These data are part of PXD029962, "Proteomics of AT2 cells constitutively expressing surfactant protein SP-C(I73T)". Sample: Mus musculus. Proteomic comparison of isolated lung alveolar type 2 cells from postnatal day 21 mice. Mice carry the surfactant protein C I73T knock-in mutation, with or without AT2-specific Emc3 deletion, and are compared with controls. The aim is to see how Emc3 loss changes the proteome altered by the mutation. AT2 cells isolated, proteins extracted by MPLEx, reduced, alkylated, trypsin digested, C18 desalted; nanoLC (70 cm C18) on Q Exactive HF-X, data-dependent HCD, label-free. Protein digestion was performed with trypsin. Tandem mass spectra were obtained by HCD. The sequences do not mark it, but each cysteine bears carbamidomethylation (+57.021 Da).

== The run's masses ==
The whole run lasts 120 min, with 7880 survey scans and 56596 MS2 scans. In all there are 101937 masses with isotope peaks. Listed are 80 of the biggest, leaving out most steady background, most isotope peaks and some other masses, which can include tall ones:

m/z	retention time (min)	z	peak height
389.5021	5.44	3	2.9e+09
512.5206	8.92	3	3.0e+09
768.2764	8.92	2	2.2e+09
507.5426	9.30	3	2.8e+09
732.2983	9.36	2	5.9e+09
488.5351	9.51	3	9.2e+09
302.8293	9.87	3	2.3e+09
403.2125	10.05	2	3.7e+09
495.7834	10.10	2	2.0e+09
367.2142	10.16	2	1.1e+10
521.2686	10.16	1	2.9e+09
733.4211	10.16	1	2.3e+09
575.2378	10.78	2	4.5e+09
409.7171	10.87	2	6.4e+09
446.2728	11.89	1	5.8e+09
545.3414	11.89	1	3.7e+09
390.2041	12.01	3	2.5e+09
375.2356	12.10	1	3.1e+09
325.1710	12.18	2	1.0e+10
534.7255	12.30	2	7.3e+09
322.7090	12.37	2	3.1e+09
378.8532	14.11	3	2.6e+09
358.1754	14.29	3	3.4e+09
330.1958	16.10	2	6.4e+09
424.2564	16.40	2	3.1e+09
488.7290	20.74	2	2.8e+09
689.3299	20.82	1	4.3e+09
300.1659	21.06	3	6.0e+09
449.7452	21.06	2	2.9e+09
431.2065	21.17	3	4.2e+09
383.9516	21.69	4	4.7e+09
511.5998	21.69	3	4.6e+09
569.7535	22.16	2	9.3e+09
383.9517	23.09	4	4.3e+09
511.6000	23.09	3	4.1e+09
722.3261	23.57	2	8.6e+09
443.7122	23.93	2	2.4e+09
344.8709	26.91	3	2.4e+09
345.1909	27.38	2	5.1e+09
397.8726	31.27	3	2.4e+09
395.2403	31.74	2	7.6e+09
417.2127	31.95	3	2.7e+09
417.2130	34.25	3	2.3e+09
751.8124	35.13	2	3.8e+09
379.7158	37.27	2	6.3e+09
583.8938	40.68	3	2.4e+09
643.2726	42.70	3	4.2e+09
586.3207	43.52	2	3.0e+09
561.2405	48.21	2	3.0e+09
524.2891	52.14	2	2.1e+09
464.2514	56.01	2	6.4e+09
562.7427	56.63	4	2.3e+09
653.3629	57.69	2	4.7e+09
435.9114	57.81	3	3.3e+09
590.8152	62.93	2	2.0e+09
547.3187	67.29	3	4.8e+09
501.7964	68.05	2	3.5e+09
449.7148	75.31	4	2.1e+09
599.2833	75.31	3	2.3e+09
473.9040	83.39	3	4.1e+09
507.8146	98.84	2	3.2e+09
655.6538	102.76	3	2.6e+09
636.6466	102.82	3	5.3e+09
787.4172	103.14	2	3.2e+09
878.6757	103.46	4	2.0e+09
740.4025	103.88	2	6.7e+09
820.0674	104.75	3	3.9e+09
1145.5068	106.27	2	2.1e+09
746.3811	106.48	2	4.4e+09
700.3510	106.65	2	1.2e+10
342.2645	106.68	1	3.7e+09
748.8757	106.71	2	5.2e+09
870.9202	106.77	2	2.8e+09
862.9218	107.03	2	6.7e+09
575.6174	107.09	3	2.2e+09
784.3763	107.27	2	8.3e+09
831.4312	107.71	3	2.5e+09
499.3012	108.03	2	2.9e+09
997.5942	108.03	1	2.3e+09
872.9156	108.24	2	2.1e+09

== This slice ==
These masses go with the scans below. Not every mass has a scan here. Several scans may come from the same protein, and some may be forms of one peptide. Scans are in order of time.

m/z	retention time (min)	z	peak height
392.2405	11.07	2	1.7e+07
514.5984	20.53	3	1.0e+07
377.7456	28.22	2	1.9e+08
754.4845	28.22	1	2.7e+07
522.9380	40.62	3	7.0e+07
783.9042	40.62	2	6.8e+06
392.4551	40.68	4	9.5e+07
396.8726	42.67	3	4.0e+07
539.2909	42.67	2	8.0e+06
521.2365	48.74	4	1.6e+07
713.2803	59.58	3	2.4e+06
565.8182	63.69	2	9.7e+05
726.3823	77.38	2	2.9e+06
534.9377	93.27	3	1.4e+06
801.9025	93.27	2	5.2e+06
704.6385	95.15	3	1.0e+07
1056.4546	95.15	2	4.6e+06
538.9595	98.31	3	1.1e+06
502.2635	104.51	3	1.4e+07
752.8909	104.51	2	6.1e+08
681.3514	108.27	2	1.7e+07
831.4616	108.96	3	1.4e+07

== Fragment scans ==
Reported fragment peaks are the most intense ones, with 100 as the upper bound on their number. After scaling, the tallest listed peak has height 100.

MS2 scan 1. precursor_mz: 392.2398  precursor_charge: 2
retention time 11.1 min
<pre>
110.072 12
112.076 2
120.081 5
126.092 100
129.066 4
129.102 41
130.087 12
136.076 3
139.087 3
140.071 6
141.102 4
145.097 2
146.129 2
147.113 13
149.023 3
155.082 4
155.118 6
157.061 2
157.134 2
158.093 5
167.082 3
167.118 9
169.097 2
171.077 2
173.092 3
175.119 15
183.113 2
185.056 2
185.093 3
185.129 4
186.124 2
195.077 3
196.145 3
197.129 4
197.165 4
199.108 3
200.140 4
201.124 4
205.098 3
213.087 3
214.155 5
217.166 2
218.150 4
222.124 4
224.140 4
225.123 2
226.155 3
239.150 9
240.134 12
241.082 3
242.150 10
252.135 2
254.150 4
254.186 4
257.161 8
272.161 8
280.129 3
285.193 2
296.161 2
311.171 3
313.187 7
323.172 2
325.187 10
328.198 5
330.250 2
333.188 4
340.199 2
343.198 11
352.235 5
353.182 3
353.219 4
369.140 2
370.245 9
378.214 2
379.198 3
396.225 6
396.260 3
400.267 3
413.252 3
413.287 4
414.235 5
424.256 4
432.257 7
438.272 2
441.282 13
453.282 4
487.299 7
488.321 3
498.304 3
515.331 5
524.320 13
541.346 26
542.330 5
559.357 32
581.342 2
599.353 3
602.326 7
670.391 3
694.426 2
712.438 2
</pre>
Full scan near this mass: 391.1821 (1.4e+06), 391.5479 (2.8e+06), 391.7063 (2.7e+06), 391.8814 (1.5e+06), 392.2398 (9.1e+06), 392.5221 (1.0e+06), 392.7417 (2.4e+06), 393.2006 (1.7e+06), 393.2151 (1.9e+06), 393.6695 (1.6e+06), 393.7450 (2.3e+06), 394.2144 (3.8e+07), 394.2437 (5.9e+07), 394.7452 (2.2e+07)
Top candidate: AIGKNPLA
Assignment confidence: 0.90
Protein: Olfactory receptor family 10 subfamily J member 2 (Or10j2, A0A140T8J6)
Ion assignments:
m/z 414.24: y4+
m/z 542.33: y5+
m/z 599.35: y6+
m/z 712.44: y7+
m/z 185.13: b2+
m/z 242.15: b3+
m/z 370.25: b4+
m/z 581.34: b6+
m/z 694.43: b7+
m/z 396.23: y4-H2O+
m/z 167.12: b2-H2O+
m/z 224.14: b3-H2O+
m/z 352.24: b4-H2O+
m/z 353.22: b4-NH3+
m/z 157.13: a2+
m/z 214.16: a3+

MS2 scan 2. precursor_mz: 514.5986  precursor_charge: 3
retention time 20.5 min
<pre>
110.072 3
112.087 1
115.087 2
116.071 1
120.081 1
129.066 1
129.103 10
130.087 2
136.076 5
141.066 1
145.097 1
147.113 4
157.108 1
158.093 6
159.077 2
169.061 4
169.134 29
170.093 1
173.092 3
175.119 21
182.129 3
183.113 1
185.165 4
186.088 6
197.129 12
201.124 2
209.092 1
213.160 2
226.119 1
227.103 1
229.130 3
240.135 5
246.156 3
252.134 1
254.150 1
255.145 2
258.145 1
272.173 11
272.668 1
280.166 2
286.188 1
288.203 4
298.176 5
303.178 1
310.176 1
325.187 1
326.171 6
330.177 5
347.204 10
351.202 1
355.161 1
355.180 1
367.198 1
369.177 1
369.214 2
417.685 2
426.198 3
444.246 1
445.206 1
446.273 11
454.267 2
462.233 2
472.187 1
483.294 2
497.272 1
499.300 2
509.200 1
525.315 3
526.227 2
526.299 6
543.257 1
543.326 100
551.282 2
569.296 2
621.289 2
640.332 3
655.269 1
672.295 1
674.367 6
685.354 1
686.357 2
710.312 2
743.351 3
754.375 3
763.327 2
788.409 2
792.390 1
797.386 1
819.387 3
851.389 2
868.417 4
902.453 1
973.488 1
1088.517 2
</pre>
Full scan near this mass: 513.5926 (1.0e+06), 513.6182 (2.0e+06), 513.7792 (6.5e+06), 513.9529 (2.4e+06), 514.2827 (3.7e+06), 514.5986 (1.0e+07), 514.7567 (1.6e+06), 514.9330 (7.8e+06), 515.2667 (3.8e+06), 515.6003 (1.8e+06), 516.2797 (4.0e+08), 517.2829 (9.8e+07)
Top candidate: PVEKDANNMPVTAR
Assignment confidence: 0.99
Protein: a variant or close relative of Peroxiredoxin-6 (Prdx6, O08709)
Ion assignments:
m/z 175.12: y1+
m/z 246.16: y2+
m/z 347.20: y3+
m/z 446.27: y4+
m/z 543.33: y5+
m/z 674.37: y6+
m/z 788.41: y7+
m/z 902.45: y8+
m/z 973.49: y9+
m/z 1088.52: y10+
m/z 197.13: b2+
m/z 326.17: b3+
m/z 454.27: b4+
m/z 569.30: b5+
m/z 640.33: b6+
m/z 754.38: b7+
m/z 868.42: b8+
m/z 157.11: y1-H2O+
m/z 158.09: y1-NH3+
m/z 229.13: y2-NH3+
m/z 330.18: y3-NH3+
m/z 525.32: y5-H2O+
m/z 526.30: y5-NH3+
m/z 551.28: b5-H2O+
m/z 369.18: b7-NH3++
m/z 851.39: b8-NH3+
m/z 426.20: b8-NH3++
m/z 169.13: a2+
m/z 298.18: a3+
m/z 145.10: int(TA-CO)
m/z 173.09: int(TA)
m/z 183.11: int(VT-H2O)
m/z 186.09: int(AN)
m/z 201.12: int(VT)
m/z 240.14: int(EK-H2O)
m/z 258.15: int(EK)
m/z 369.21: int(PVTA)
m/z 112.09: imm. R-NH3

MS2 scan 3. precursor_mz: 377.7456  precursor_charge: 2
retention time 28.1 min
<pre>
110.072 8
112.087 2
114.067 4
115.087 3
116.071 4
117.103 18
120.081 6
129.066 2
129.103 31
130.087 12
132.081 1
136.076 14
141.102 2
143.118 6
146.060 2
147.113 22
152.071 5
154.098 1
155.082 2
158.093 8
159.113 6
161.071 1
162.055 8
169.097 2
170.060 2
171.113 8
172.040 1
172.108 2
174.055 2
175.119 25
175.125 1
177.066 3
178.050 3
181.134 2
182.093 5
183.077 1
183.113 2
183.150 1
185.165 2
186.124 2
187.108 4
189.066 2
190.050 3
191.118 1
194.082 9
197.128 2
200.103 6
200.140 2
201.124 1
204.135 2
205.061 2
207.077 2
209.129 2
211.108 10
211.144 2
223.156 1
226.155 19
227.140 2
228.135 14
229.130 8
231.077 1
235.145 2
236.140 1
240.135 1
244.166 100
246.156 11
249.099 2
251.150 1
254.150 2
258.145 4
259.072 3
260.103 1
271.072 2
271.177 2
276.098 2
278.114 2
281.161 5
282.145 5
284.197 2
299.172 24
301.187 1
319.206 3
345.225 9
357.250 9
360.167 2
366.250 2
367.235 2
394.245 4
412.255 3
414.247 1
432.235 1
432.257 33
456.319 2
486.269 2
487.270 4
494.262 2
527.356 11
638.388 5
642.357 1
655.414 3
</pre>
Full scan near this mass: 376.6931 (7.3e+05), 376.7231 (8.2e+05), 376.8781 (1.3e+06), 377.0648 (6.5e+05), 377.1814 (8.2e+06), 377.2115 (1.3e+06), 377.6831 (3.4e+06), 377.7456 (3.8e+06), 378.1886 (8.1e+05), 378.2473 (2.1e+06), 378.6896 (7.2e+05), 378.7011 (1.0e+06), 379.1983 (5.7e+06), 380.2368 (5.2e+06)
Top candidate: VQAVIPK
Assignment confidence: 0.99
Protein: Pulmonary surfactant-associated protein B (Sftpb, P50405)
Ion assignments:
m/z 147.11: y1+
m/z 244.17: y2+
m/z 357.25: y3+
m/z 456.32: y4+
m/z 527.36: y5+
m/z 655.41: y6+
m/z 228.14: b2+
m/z 299.17: b3+
m/z 129.10: y1-H2O+
m/z 130.09: y1-NH3+
m/z 226.16: y2-H2O+
m/z 227.14: y2-NH3+
m/z 638.39: y6-NH3+
m/z 211.11: b2-NH3+
m/z 281.16: b3-H2O+
m/z 282.15: b3-NH3+
m/z 200.14: a2+
m/z 271.18: a3+
m/z 284.20: int(AVI)
m/z 412.26: int(QAVI)

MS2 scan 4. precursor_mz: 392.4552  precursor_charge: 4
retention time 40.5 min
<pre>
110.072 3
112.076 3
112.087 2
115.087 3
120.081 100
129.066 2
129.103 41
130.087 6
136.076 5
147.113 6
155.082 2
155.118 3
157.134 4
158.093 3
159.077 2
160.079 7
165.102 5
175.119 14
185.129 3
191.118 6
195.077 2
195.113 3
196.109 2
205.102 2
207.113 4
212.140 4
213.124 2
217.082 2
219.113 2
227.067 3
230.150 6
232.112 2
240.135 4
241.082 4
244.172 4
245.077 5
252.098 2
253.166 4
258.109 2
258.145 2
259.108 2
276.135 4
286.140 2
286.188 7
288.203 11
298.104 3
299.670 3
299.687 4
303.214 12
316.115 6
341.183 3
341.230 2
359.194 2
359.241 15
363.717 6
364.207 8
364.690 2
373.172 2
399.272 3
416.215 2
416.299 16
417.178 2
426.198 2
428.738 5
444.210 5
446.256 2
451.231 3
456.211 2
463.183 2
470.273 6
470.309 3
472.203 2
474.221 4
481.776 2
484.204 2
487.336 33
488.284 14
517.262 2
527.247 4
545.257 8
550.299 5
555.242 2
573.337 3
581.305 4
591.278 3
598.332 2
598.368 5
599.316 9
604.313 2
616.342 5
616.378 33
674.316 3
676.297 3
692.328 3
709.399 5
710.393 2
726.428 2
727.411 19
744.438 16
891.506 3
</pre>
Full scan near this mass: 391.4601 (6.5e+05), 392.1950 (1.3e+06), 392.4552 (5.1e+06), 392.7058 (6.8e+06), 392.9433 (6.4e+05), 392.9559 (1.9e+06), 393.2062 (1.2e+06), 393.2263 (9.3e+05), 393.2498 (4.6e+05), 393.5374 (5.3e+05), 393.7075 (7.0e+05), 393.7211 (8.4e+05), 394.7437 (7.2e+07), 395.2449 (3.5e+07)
Top candidate: MTKEDAFQEAIRK
Assignment confidence: 0.99
Protein: Pulmonary surfactant-associated protein B (Sftpb, P50405)
Ion assignments:
m/z 147.11: y1+
m/z 303.21: y2+
m/z 416.30: y3+
m/z 487.34: y4+
m/z 244.17: y4++
m/z 616.38: y5+
m/z 744.44: y6+
m/z 891.51: y7+
m/z 446.26: y7++
m/z 481.78: y8++
m/z 676.30: b6+
m/z 129.10: y1-H2O+
m/z 130.09: y1-NH3+
m/z 286.19: y2-NH3+
m/z 399.27: y3-NH3+
m/z 470.31: y4-NH3+
m/z 598.37: y5-H2O+
m/z 299.69: y5-H2O++
m/z 726.43: y6-H2O+
m/z 727.41: y6-NH3+
m/z 363.72: y6-H2O++
m/z 364.21: y6-NH3++
m/z 205.10: a2+
m/z 157.13: int(AI-CO)
m/z 185.13: int(AI)
m/z 191.12: int(AF-CO)
m/z 212.14: int(TK-H2O)
m/z 217.08: int(ED-CO)
m/z 219.11: int(AF)
m/z 227.07: int(ED-H2O)
m/z 230.15: int(TK)
m/z 240.14: int(KE-H2O)
m/z 245.08: int(ED)
m/z 258.11: int(QE)
m/z 258.15: int(KE)
m/z 276.14: int(FQ)
m/z 298.10: int(EDA-H2O)
m/z 316.12: int(EDA)
m/z 341.18: int(TKE-H2O)
m/z 341.23: int(AIR)
m/z 359.19: int(TKE)
m/z 373.17: int(KED)
m/z 444.21: int(KEDA)
m/z 463.18: int(EDAF)
m/z 470.27: int(EAIR)
m/z 474.22: int(TKED)
m/z 112.09: imm. R-NH3
m/z 120.08: imm. F

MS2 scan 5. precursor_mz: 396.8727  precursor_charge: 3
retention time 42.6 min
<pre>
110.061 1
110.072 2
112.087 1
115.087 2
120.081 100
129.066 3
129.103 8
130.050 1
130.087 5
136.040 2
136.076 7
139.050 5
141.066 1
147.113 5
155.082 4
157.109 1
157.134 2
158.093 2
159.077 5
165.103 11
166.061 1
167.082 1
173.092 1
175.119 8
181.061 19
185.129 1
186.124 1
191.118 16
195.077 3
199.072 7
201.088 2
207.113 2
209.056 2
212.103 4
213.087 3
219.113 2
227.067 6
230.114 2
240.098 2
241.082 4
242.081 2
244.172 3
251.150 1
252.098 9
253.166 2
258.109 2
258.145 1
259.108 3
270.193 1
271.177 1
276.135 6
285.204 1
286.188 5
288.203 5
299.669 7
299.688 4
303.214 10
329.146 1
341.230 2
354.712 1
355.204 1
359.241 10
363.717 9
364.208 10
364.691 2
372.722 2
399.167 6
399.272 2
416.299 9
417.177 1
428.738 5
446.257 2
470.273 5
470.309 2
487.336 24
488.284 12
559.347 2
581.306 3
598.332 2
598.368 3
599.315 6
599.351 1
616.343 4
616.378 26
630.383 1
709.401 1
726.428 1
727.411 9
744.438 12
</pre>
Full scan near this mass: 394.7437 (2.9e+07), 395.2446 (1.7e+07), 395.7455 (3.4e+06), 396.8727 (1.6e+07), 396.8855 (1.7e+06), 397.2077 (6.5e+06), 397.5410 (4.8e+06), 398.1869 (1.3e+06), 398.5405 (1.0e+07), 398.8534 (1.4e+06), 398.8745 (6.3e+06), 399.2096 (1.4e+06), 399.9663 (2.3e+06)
Against scan 4, this peptide measures about 378.20 Da lighter. Recurring here: that scan's y1+, y2+, y3+, y4+, y4++, y5+, y6+ and y7++.
Top candidate: ED[-18.0106]AFQEAIRK
Assignment confidence: 0.60
Alternatives: E[-18.0106]DAFQEAIRK - 0.30
Too few site-determining ions to place the modification firmly.
Protein: Pulmonary surfactant-associated protein B (Sftpb, P50405)
Ion assignments, taking the likeliest candidate:
m/z 147.11: y1+
m/z 303.21: y2+
m/z 416.30: y3+
m/z 487.34: y4+
m/z 244.17: y4++
m/z 616.38: y5+
m/z 744.44: y6+
m/z 372.72: y6++
m/z 446.26: y7++
m/z 227.07: b2+
m/z 129.10: y1-H2O+
m/z 130.09: y1-NH3+
m/z 285.20: y2-H2O+
m/z 286.19: y2-NH3+
m/z 399.27: y3-NH3+
m/z 470.31: y4-NH3+
m/z 598.37: y5-H2O+
m/z 599.35: y5-NH3+
m/z 299.69: y5-H2O++
m/z 726.43: y6-H2O+
m/z 727.41: y6-NH3+
m/z 363.72: y6-H2O++
m/z 364.21: y6-NH3++
m/z 209.06: b2-H2O+
m/z 199.07: a2+
m/z 157.13: int(AI-CO)
m/z 173.09: int(EA-CO)
m/z 185.13: int(AI)
m/z 191.12: int(AF-CO)
m/z 201.09: int(EA)
m/z 219.11: int(AF)
m/z 230.11: int(QE-CO)
m/z 240.10: int(QE-H2O)
m/z 258.11: int(QE)
m/z 270.19: int(IR)
m/z 276.14: int(FQ)
m/z 329.15: int(QEA)
m/z 341.23: int(AIR)
m/z 470.27: int(EAIR)
m/z 112.09: imm. R-NH3
m/z 120.08: imm. F

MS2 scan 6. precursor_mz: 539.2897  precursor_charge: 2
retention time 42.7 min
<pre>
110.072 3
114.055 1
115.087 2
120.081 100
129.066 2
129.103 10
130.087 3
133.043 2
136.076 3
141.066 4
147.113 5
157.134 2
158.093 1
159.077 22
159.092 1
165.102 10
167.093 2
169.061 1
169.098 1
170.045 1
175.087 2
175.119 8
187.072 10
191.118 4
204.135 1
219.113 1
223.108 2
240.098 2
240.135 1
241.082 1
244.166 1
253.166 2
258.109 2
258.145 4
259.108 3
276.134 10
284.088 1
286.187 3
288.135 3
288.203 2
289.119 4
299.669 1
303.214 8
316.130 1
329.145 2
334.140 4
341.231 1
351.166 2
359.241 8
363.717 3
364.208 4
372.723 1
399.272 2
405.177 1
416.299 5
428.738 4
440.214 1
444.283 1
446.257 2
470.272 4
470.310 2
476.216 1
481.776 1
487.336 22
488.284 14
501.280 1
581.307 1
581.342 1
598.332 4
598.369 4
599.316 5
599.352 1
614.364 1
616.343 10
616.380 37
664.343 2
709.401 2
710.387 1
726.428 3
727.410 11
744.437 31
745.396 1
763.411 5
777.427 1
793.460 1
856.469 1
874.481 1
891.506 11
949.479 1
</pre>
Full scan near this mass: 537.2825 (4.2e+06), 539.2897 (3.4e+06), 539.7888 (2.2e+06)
Against scan 4, the neutral mass is about 489.23 Da lighter. Shared peaks include that scan's y2+, y3+, y4+, y5+, y6+, y7+, y7++ and y8++. Shifted by that mass: scan 4's b6+ to 187.07 (b2+ here).
Top candidate: DAFQEAIRK
Assignment confidence: 0.99
Protein: Pulmonary surfactant-associated protein B (Sftpb, P50405)
Ion assignments:
m/z 147.11: y1+
m/z 303.21: y2+
m/z 416.30: y3+
m/z 487.34: y4+
m/z 616.38: y5+
m/z 744.44: y6+
m/z 372.72: y6++
m/z 891.51: y7+
m/z 446.26: y7++
m/z 481.78: y8++
m/z 187.07: b2+
m/z 334.14: b3+
m/z 129.10: y1-H2O+
m/z 130.09: y1-NH3+
m/z 286.19: y2-NH3+
m/z 399.27: y3-NH3+
m/z 470.31: y4-NH3+
m/z 598.37: y5-H2O+
m/z 599.35: y5-NH3+
m/z 726.43: y6-H2O+
m/z 727.41: y6-NH3+
m/z 363.72: y6-H2O++
m/z 364.21: y6-NH3++
m/z 874.48: y7-NH3+
m/z 169.06: b2-H2O+
m/z 316.13: b3-H2O+
m/z 159.08: a2+
m/z 191.12: int(AF-CO)
m/z 219.11: int(AF)
m/z 240.10: int(QE-H2O)
m/z 258.11: int(QE)
m/z 276.13: int(FQ)
m/z 329.15: int(QEA)
m/z 341.23: int(AIR)
m/z 405.18: int(FQE)
m/z 470.27: int(EAIR)
m/z 476.22: int(AFQE)
m/z 120.08: imm. F

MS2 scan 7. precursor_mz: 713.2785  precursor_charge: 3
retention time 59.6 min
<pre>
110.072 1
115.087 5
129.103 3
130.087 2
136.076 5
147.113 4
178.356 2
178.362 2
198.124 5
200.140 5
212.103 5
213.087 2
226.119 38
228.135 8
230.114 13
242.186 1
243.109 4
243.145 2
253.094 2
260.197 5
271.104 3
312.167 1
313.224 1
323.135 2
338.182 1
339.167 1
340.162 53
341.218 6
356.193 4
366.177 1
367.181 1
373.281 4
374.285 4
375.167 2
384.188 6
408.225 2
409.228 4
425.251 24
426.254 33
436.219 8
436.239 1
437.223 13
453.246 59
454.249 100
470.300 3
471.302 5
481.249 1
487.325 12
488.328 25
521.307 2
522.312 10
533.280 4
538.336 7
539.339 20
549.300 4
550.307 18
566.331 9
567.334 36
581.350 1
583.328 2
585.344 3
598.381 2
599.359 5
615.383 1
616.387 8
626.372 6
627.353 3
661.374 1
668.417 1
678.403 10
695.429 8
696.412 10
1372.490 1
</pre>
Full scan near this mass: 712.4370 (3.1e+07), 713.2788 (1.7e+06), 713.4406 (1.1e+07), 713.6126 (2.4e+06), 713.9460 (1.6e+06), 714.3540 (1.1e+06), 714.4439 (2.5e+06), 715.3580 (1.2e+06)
Top candidate: none found

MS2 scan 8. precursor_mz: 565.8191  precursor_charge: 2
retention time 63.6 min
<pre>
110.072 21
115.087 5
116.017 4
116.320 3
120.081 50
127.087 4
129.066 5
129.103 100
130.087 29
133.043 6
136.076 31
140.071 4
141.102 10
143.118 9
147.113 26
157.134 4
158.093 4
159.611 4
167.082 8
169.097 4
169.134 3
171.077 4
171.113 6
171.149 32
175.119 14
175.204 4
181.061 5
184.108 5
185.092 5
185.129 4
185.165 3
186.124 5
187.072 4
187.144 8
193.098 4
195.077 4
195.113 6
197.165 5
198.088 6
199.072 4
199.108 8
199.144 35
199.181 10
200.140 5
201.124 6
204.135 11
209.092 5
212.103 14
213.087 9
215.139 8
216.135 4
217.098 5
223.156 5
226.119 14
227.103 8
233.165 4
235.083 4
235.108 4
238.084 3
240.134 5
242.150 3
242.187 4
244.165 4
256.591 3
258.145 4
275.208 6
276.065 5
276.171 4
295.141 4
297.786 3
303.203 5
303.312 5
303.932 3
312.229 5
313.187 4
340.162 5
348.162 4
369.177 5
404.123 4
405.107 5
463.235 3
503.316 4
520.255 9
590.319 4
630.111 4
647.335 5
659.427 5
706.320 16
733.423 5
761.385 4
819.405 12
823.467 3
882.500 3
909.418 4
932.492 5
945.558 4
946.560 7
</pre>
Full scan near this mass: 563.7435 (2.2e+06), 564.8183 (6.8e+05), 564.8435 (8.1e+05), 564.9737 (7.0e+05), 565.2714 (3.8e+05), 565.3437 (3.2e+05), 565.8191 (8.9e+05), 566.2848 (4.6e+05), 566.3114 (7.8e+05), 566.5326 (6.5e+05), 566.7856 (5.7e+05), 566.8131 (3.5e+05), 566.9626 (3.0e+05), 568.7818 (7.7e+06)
Top candidate: VVLLGEGCVGK
Assignment confidence: 0.99
Protein: Ras-related protein Rab-21 (Rab21, P35282)
Ion assignments:
m/z 147.11: y1+
m/z 204.14: y2+
m/z 303.20: y3+
m/z 463.24: y4+
m/z 520.26: y5+
m/z 706.32: y7+
m/z 819.41: y8+
m/z 932.49: y9+
m/z 199.14: b2+
m/z 312.23: b3+
m/z 129.10: y1-H2O+
m/z 130.09: y1-NH3+
m/z 186.12: y2-H2O+
m/z 171.15: a2+
m/z 404.12: int(GEGC)
m/z 133.04: imm. C(cam)

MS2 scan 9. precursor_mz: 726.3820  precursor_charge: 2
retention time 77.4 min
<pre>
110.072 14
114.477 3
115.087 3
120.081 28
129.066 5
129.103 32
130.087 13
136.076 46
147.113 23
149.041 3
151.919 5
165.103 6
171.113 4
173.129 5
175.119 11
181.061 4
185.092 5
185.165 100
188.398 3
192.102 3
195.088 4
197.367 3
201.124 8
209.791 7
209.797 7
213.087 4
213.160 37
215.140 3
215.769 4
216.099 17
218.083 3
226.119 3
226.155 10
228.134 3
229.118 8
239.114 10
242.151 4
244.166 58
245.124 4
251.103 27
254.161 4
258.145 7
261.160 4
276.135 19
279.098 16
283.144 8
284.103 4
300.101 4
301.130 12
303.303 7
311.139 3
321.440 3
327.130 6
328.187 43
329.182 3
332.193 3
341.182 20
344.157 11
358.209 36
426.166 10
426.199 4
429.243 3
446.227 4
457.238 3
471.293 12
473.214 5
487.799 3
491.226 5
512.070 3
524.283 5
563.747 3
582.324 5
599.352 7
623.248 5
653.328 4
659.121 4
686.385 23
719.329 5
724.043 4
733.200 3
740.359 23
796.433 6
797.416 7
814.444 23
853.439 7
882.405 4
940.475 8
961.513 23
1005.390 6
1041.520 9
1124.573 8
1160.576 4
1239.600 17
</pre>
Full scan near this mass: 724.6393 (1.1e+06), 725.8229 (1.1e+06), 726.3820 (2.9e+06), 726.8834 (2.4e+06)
Top candidate: VIDYFQSQINPK
Assignment confidence: 0.99
Protein: Pulmonary surfactant-associated protein B (Sftpb, P50405)
Ion assignments:
m/z 147.11: y1+
m/z 244.17: y2+
m/z 358.21: y3+
m/z 471.29: y4+
m/z 599.35: y5+
m/z 686.39: y6+
m/z 814.44: y7+
m/z 961.51: y8+
m/z 1124.57: y9+
m/z 1239.60: y10+
m/z 213.16: b2+
m/z 328.19: b3+
m/z 129.10: y1-H2O+
m/z 130.09: y1-NH3+
m/z 226.16: y2-H2O+
m/z 341.18: y3-NH3+
m/z 582.32: y5-NH3+
m/z 796.43: y7-H2O+
m/z 797.42: y7-NH3+
m/z 185.17: a2+
m/z 201.12: int(ID-CO)
m/z 216.10: int(QS)
m/z 228.13: int(IN)
m/z 229.12: int(ID)
m/z 242.15: int(QI)
m/z 251.10: int(DY-CO)
m/z 276.14: int(FQ)
m/z 279.10: int(DY)
m/z 283.14: int(YF-CO)
m/z 311.14: int(YF)
m/z 329.18: int(SQI)
m/z 344.16: int(QSQ)
m/z 426.17: int(DYF)
m/z 457.24: int(QSQI)
m/z 491.23: int(FQSQ)
m/z 120.08: imm. F
m/z 136.08: imm. Y

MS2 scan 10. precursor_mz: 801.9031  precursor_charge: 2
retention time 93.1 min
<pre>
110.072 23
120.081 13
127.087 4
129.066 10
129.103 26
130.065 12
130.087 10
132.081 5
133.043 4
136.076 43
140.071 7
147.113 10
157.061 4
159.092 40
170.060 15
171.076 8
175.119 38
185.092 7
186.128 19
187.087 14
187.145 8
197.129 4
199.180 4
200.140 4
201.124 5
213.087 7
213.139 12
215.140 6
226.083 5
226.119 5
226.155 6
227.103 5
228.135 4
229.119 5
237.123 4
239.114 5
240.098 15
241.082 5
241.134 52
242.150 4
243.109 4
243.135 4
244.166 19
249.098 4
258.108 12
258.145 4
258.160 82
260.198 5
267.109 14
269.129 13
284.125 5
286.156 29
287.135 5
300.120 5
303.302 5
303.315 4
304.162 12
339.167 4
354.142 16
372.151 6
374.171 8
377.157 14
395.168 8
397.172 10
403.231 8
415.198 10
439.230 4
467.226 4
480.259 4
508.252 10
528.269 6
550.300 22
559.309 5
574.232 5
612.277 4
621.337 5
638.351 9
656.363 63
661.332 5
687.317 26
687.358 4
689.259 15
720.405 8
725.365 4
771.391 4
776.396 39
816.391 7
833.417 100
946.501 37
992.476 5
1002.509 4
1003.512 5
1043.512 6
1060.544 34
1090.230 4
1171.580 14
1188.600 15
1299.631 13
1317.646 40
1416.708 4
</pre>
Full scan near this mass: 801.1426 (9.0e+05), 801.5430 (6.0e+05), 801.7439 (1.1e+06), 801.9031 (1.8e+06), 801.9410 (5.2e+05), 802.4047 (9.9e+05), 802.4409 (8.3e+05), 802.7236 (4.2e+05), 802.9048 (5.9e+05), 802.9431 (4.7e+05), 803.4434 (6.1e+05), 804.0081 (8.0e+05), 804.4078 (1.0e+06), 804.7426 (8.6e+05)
Top candidate: WVEQNLGPEFVER
Assignment confidence: 0.99
Protein: 5'(3')-deoxyribonucleotidase, cytosolic type (Nt5c, Q9JM14)
Ion assignments:
m/z 175.12: y1+
m/z 304.16: y2+
m/z 403.23: y3+
m/z 550.30: y4+
m/z 776.40: y6+
m/z 833.42: y7+
m/z 946.50: y8+
m/z 1060.54: y9+
m/z 1188.60: y10+
m/z 1317.65: y11+
m/z 1416.71: y12+
m/z 286.16: b2+
m/z 415.20: b3+
m/z 1299.63: b11+
m/z 287.14: y2-NH3+
m/z 661.33: y5-H2O+
m/z 816.39: y7-NH3+
m/z 1043.51: y9-NH3+
m/z 1171.58: y10-NH3+
m/z 258.16: a2+
m/z 200.14: int(NL-CO)
m/z 201.12: int(VE-CO)
m/z 227.10: int(PE)
m/z 228.14: int(NL)
m/z 229.12: int(VE)
m/z 240.10: int(EQ-H2O)
m/z 243.11: int(QN)
m/z 258.11: int(EQ)
m/z 284.13: int(GPE)
m/z 354.14: int(EQN-H2O)
m/z 372.15: int(EQN)
m/z 374.17: int(PEF)
m/z 120.08: imm. F
m/z 159.09: imm. W

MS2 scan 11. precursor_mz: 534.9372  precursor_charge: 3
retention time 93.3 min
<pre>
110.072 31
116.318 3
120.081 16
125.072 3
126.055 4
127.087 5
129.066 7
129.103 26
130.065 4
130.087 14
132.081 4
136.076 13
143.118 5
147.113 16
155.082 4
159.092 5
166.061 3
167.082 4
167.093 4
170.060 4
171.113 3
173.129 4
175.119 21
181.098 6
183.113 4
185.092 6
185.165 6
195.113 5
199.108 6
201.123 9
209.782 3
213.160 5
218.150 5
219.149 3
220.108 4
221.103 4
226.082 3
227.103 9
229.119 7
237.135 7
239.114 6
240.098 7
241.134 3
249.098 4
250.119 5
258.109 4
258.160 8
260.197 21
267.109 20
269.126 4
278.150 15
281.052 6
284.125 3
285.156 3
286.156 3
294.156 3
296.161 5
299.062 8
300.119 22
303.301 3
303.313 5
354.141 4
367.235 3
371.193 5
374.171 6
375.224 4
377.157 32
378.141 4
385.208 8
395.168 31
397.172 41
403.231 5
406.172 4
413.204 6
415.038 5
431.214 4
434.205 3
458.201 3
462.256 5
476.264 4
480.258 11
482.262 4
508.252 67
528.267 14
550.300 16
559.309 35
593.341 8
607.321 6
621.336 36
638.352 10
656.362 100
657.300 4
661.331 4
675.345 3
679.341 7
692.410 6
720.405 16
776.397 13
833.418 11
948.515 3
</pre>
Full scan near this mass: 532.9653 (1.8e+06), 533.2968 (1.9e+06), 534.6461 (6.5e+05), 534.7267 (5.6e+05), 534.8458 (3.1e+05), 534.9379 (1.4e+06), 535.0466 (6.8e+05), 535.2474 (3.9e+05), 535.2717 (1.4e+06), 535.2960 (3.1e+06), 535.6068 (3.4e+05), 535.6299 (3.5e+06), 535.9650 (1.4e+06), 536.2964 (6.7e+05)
The same neutral mass as scan 10, at another charge and at about the same time. Shared peaks include scan 10's b2+, y1+, y3+, y4+, y6+ and y7+.
Top candidate: WVEQNLGPEFVER
Assignment confidence: 0.90
Protein: 5'(3')-deoxyribonucleotidase, cytosolic type (Nt5c, Q9JM14)
Ion assignments:
m/z 175.12: y1+
m/z 403.23: y3+
m/z 550.30: y4+
m/z 679.34: y5+
m/z 776.40: y6+
m/z 833.42: y7+
m/z 286.16: b2+
m/z 657.30: b5+
m/z 661.33: y5-H2O+
m/z 258.16: a2+
m/z 120.08: imm. F
m/z 159.09: imm. W
Probably co-isolated: HEQILVLDPPSDLK [z=3] - y1+ 147.11, y2+ 260.20, b2+ 267.11, y3+ 375.22, b3+ 395.17, y4+ 462.26, b4+ 508.25, y5+ 559.31, b5+ 621.34, y6+ 656.36, b6+ 720.41, b8+ 948.52

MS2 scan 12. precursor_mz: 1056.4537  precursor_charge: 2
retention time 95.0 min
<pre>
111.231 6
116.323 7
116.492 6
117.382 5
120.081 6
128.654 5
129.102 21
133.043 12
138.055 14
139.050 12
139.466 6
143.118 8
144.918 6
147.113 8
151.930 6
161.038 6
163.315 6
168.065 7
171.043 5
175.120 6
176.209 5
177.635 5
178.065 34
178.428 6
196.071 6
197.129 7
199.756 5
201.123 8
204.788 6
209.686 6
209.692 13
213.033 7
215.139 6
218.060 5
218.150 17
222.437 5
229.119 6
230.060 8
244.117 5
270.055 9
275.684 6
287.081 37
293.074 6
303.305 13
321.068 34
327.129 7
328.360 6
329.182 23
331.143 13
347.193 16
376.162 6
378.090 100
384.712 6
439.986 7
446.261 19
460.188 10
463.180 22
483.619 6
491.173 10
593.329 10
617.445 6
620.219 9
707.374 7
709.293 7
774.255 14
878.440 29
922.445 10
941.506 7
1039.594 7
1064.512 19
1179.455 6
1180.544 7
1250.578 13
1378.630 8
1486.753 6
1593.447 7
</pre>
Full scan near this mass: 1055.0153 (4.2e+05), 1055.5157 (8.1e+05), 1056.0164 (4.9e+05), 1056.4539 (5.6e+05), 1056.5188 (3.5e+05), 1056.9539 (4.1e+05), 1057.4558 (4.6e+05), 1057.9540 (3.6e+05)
Top candidate: CCGLENGAADWGNNFVEAK
Assignment confidence: 0.99
Protein: Tetraspanin-8 (Tspan8, Q8R3G9)
Ion assignments:
m/z 147.11: y1+
m/z 218.15: y2+
m/z 347.19: y3+
m/z 446.26: y4+
m/z 593.33: y5+
m/z 707.37: y6+
m/z 878.44: y8+
m/z 1064.51: y9+
m/z 1250.58: y11+
m/z 1378.63: y13+
m/z 321.07: b2+
m/z 378.09: b3+
m/z 491.17: b4+
m/z 620.22: b5+
m/z 129.10: y1-H2O+
m/z 201.12: y2-NH3+
m/z 329.18: y3-H2O+
m/z 774.26: b7-NH3+
m/z 133.04: a1+
m/z 293.07: a2+
m/z 463.18: a4+
m/z 218.06: int(CG)
m/z 229.12: int(VE)
m/z 331.14: int(CGL)
m/z 376.16: int(NNF)
m/z 460.19: int(CGLE)
m/z 120.08: imm. F

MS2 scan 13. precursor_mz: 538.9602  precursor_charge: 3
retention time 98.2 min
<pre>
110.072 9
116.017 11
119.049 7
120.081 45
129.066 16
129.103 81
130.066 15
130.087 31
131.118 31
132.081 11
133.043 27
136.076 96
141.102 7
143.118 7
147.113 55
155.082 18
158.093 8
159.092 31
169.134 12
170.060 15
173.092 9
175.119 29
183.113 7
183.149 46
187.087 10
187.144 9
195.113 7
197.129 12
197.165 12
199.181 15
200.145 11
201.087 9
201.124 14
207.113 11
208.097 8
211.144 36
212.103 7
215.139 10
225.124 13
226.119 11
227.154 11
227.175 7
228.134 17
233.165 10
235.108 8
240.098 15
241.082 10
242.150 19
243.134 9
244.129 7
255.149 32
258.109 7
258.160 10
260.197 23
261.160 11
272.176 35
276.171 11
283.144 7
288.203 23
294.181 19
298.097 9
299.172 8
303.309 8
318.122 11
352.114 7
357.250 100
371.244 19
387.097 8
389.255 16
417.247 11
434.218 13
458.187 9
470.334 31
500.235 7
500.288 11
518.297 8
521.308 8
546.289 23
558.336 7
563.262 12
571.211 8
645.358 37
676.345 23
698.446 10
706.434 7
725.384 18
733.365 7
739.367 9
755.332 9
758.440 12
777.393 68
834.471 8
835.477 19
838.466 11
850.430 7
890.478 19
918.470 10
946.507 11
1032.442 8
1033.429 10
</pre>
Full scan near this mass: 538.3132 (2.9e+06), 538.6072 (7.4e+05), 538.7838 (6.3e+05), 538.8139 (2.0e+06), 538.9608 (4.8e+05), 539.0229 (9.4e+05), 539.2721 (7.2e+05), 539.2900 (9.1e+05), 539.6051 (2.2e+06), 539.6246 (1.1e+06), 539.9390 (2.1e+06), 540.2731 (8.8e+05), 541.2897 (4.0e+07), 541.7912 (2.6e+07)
Top candidate: KFLEQE[-18.0106]CDILPLK
Assignment confidence: 0.65
Alternatives: KFLE[-18.0106]QECDILPLK - 0.15; KFLEQECD[-18.0106]ILPLK - 0.05
Too few site-determining ions to place the modification firmly.
Protein: Pulmonary surfactant-associated protein B (Sftpb, P50405)
Ion assignments, taking the likeliest candidate:
m/z 147.11: y1+
m/z 260.20: y2+
m/z 357.25: y3+
m/z 470.33: y4+
m/z 698.45: y6+
m/z 276.17: b2+
m/z 389.26: b3+
m/z 518.30: b4+
m/z 1032.44: b8+
m/z 129.10: y1-H2O+
m/z 130.09: y1-NH3+
m/z 227.15: y4-NH3++
m/z 258.16: b2-H2O+
m/z 371.24: b3-H2O+
m/z 500.29: b4-H2O+
m/z 387.10: int(E[-18.0106]CD)
m/z 120.08: imm. F
m/z 133.04: imm. C(cam)

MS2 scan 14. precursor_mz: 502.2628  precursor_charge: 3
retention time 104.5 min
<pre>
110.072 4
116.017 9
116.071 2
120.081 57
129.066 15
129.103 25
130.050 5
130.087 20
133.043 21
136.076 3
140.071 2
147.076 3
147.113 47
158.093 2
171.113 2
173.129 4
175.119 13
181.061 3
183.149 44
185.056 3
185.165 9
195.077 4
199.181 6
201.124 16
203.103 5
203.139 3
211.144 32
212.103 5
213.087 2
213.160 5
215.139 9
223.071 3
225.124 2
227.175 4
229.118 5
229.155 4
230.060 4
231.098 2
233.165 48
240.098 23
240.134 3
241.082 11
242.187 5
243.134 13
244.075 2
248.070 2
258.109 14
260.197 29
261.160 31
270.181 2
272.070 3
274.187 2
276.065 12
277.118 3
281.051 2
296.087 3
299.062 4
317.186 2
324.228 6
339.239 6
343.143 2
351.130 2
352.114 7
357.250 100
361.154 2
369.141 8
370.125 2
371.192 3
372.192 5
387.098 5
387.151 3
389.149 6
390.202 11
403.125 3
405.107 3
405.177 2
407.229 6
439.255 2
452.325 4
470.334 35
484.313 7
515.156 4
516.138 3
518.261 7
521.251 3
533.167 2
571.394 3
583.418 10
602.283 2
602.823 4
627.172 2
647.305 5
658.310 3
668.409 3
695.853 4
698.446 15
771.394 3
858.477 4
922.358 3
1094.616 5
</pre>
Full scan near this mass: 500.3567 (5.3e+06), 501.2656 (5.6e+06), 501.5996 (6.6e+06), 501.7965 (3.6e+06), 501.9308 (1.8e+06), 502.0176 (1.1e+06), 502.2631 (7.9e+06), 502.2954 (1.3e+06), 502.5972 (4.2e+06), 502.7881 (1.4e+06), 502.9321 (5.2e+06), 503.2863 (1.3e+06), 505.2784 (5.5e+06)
Top candidate: FLEQECDILPLK
Assignment confidence: 0.99
Protein: Pulmonary surfactant-associated protein B (Sftpb, P50405)
Ion assignments:
m/z 147.11: y1+
m/z 260.20: y2+
m/z 357.25: y3+
m/z 470.33: y4+
m/z 583.42: y5+
m/z 698.45: y6+
m/z 858.48: y7+
m/z 261.16: b2+
m/z 390.20: b3+
m/z 518.26: b4+
m/z 647.31: b5+
m/z 922.36: b7+
m/z 129.10: y1-H2O+
m/z 130.09: y1-NH3+
m/z 242.19: y2-H2O+
m/z 339.24: y3-H2O+
m/z 452.33: y4-H2O+
m/z 372.19: b3-H2O+
m/z 233.17: a2+
m/z 183.15: int(LP-CO)
m/z 199.18: int(IL-CO)
m/z 201.12: int(DI-CO)
m/z 211.14: int(LP)
m/z 215.14: int(LE-CO)
m/z 225.12: int(LE-H2O)
m/z 227.18: int(IL)
m/z 229.12: int(DI)
m/z 240.10: int(EQ-H2O)
m/z 243.13: int(LE)
m/z 248.07: int(CD-CO)
m/z 258.11: int(EQ)
m/z 276.07: int(CD)
m/z 324.23: int(ILP)
m/z 369.14: int(EQE-H2O)
m/z 371.19: int(LEQ)
m/z 387.10: int(ECD-H2O)
m/z 387.15: int(EQE)
m/z 389.15: int(CDI)
m/z 405.11: int(ECD)
m/z 439.26: int(DILP)
m/z 533.17: int(QECD)
m/z 120.08: imm. F
m/z 133.04: imm. C(cam)

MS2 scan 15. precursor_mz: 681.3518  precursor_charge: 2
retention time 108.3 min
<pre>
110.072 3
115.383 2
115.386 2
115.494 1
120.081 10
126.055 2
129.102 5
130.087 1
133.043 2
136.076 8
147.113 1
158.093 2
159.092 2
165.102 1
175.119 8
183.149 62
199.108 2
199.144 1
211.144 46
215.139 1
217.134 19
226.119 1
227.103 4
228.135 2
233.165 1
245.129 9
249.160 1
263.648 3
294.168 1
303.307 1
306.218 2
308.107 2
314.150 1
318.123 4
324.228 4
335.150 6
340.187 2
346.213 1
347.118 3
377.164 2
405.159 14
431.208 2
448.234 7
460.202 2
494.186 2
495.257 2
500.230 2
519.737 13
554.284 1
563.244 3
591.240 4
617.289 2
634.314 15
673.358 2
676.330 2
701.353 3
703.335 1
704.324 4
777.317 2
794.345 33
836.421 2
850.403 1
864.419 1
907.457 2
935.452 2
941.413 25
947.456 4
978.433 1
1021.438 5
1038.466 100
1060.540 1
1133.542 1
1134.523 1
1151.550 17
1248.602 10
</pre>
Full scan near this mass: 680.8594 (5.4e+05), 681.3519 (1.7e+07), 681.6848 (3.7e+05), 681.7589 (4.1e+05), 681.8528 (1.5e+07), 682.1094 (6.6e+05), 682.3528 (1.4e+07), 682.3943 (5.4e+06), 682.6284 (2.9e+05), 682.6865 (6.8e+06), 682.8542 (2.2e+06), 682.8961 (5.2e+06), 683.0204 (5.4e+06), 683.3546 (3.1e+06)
Top candidate: IPLPFCWLCR
Assignment confidence: 0.99
Protein: Pulmonary surfactant-associated protein B (Sftpb, P50405)
Ion assignments:
m/z 175.12: y1+
m/z 335.15: y2+
m/z 448.23: y3+
m/z 634.31: y4+
m/z 794.35: y5+
m/z 941.41: y6+
m/z 1038.47: y7+
m/z 519.74: y7++
m/z 1151.55: y8+
m/z 1248.60: y9+
m/z 211.14: b2+
m/z 324.23: b3+
m/z 158.09: y1-NH3+
m/z 318.12: y2-NH3+
m/z 431.21: y3-NH3+
m/z 617.29: y4-NH3+
m/z 777.32: y5-NH3+
m/z 1021.44: y7-NH3+
m/z 1134.52: y8-NH3+
m/z 306.22: b3-H2O+
m/z 183.15: a2+
m/z 217.13: int(PF-CO)
m/z 245.13: int(PF)
m/z 308.11: int(FC)
m/z 347.12: int(CW)
m/z 405.16: int(PFC)
m/z 460.20: int(CWL)
m/z 494.19: int(FCW)
m/z 591.24: int(PFCW)
m/z 704.32: int(PFCWL)
m/z 120.08: imm. F
m/z 133.04: imm. C(cam)
m/z 159.09: imm. W

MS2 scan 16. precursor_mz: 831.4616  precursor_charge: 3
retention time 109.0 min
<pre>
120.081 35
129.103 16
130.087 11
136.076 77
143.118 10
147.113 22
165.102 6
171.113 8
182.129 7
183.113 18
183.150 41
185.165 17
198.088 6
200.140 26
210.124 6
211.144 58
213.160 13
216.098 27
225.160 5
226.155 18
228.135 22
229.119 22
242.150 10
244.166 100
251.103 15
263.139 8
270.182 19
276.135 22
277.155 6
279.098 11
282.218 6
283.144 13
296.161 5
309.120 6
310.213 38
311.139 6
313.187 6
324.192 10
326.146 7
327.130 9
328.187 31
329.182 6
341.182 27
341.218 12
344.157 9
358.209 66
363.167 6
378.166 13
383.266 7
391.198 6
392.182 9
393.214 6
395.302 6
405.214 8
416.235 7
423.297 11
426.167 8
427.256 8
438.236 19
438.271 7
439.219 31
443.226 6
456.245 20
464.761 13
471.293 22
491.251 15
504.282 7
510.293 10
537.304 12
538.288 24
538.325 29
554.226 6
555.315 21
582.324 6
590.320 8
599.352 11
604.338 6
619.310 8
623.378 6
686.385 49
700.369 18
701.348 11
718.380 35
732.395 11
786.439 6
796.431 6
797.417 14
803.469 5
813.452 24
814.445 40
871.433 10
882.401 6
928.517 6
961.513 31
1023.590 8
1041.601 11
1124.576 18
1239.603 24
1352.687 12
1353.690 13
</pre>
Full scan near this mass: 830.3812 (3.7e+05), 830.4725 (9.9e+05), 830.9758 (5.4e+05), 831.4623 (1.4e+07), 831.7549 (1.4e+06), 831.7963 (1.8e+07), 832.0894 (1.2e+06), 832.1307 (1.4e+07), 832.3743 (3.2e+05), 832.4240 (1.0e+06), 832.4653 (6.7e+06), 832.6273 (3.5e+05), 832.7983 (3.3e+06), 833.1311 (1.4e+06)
Relative to scan 9, the neutral mass is about 1040.61 Da heavier. Shared peaks include that scan's y3+, y4+, y5+, y6+, y7+, y8+, y9+ and y10+.
Top candidate: QVLDVYLPLVIDYFQSQINPK
Assignment confidence: 0.90
Protein: Pulmonary surfactant-associated protein B (Sftpb, P50405)
Ion assignments:
m/z 147.11: y1+
m/z 244.17: y2+
m/z 358.21: y3+
m/z 471.29: y4+
m/z 599.35: y5+
m/z 686.39: y6+
m/z 814.45: y7+
m/z 961.51: y8+
m/z 1124.58: y9+
m/z 1239.60: y10+
m/z 1352.69: y11+
m/z 228.14: b2+
m/z 341.22: b3+
m/z 456.25: b4+
m/z 555.32: b5+
m/z 718.38: b6+
m/z 928.52: b8+
m/z 1041.60: b9+
m/z 129.10: y1-H2O+
m/z 130.09: y1-NH3+
m/z 226.16: y2-H2O+
m/z 341.18: y3-NH3+
m/z 582.32: y5-NH3+
m/z 796.43: y7-H2O+
m/z 797.42: y7-NH3+
m/z 210.12: b2-H2O+
m/z 324.19: b3-NH3+
m/z 438.24: b4-H2O+
m/z 439.22: b4-NH3+
m/z 537.30: b5-H2O+
m/z 538.29: b5-NH3+
m/z 700.37: b6-H2O+
m/z 701.35: b6-NH3+
m/z 813.45: b7-H2O+
m/z 1023.59: b9-H2O+
m/z 200.14: a2+
m/z 183.15: int(LP-CO)
m/z 185.17: int(VL-CO)
m/z 198.09: int(QS-H2O)
m/z 211.14: int(LP)
m/z 213.16: int(VL)
m/z 216.10: int(QS)
m/z 229.12: int(LD)
m/z 242.15: int(QI)
m/z 251.10: int(DY-CO)
m/z 263.14: int(VY)
m/z 276.14: int(FQ)
m/z 277.16: int(YL)
m/z 279.10: int(DY)
m/z 283.14: int(YF-CO)
m/z 310.21: int(PLV)
m/z 311.14: int(YF)
m/z 326.15: int(QSQ-H2O)
m/z 328.19: int(VLD)
m/z 329.18: int(SQI)
m/z 344.16: int(QSQ)
m/z 363.17: int(FQS)
m/z 378.17: int(DVY)
m/z 392.18: int(IDY)
m/z 423.30: int(LPLV)
m/z 426.17: int(DYF)
m/z 427.26: int(VLDV)
m/z 443.23: int(SQIN)
m/z 491.25: int(LDVY)
m/z 538.33: int(PLVID)
m/z 554.23: int(DYFQ)
m/z 120.08: imm. F
m/z 136.08: imm. Y
m/z 1353.69: y11+ iso1

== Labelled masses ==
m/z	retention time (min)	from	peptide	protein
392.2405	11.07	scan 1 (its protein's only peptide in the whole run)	AIGKNPLA	Or10j2 (rests on one peptide)
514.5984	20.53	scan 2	PVEKDANNMPVTAR	a variant or close relative of Prdx6
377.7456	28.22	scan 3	VQAVIPK	Sftpb
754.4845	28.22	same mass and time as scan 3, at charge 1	VQAVIPK	Sftpb
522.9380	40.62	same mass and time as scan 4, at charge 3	MTKEDAFQEAIRK	Sftpb
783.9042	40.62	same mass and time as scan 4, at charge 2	MTKEDAFQEAIRK	Sftpb
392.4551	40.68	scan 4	MTKEDAFQEAIRK	Sftpb
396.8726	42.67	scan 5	ED[-18.0106]AFQEAIRK (site uncertain)	Sftpb
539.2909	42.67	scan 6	DAFQEAIRK	Sftpb
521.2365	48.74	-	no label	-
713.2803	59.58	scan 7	no label	-
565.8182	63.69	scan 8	VVLLGEGCVGK	Rab21
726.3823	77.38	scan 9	VIDYFQSQINPK	Sftpb
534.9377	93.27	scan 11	WVEQNLGPEFVER	Nt5c
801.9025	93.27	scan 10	WVEQNLGPEFVER	Nt5c
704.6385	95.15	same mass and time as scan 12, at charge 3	CCGLENGAADWGNNFVEAK	Tspan8
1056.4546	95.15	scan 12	CCGLENGAADWGNNFVEAK	Tspan8
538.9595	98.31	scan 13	KFLEQE[-18.0106]CDILPLK (site uncertain)	Sftpb
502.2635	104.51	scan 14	FLEQECDILPLK	Sftpb
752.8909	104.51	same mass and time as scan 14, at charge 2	FLEQECDILPLK	Sftpb
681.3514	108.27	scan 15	IPLPFCWLCR	Sftpb
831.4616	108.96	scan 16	QVLDVYLPLVIDYFQSQINPK	Sftpb

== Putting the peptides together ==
- Scans 3, 4, 5, 6, 9, 13, 14, 15 and 16: 9 peptides of Pulmonary surfactant-associated protein B (Sftpb, P50405). These scans cover residues 81-105, 113-133, 194-203 and 209-215 of its 377 residues.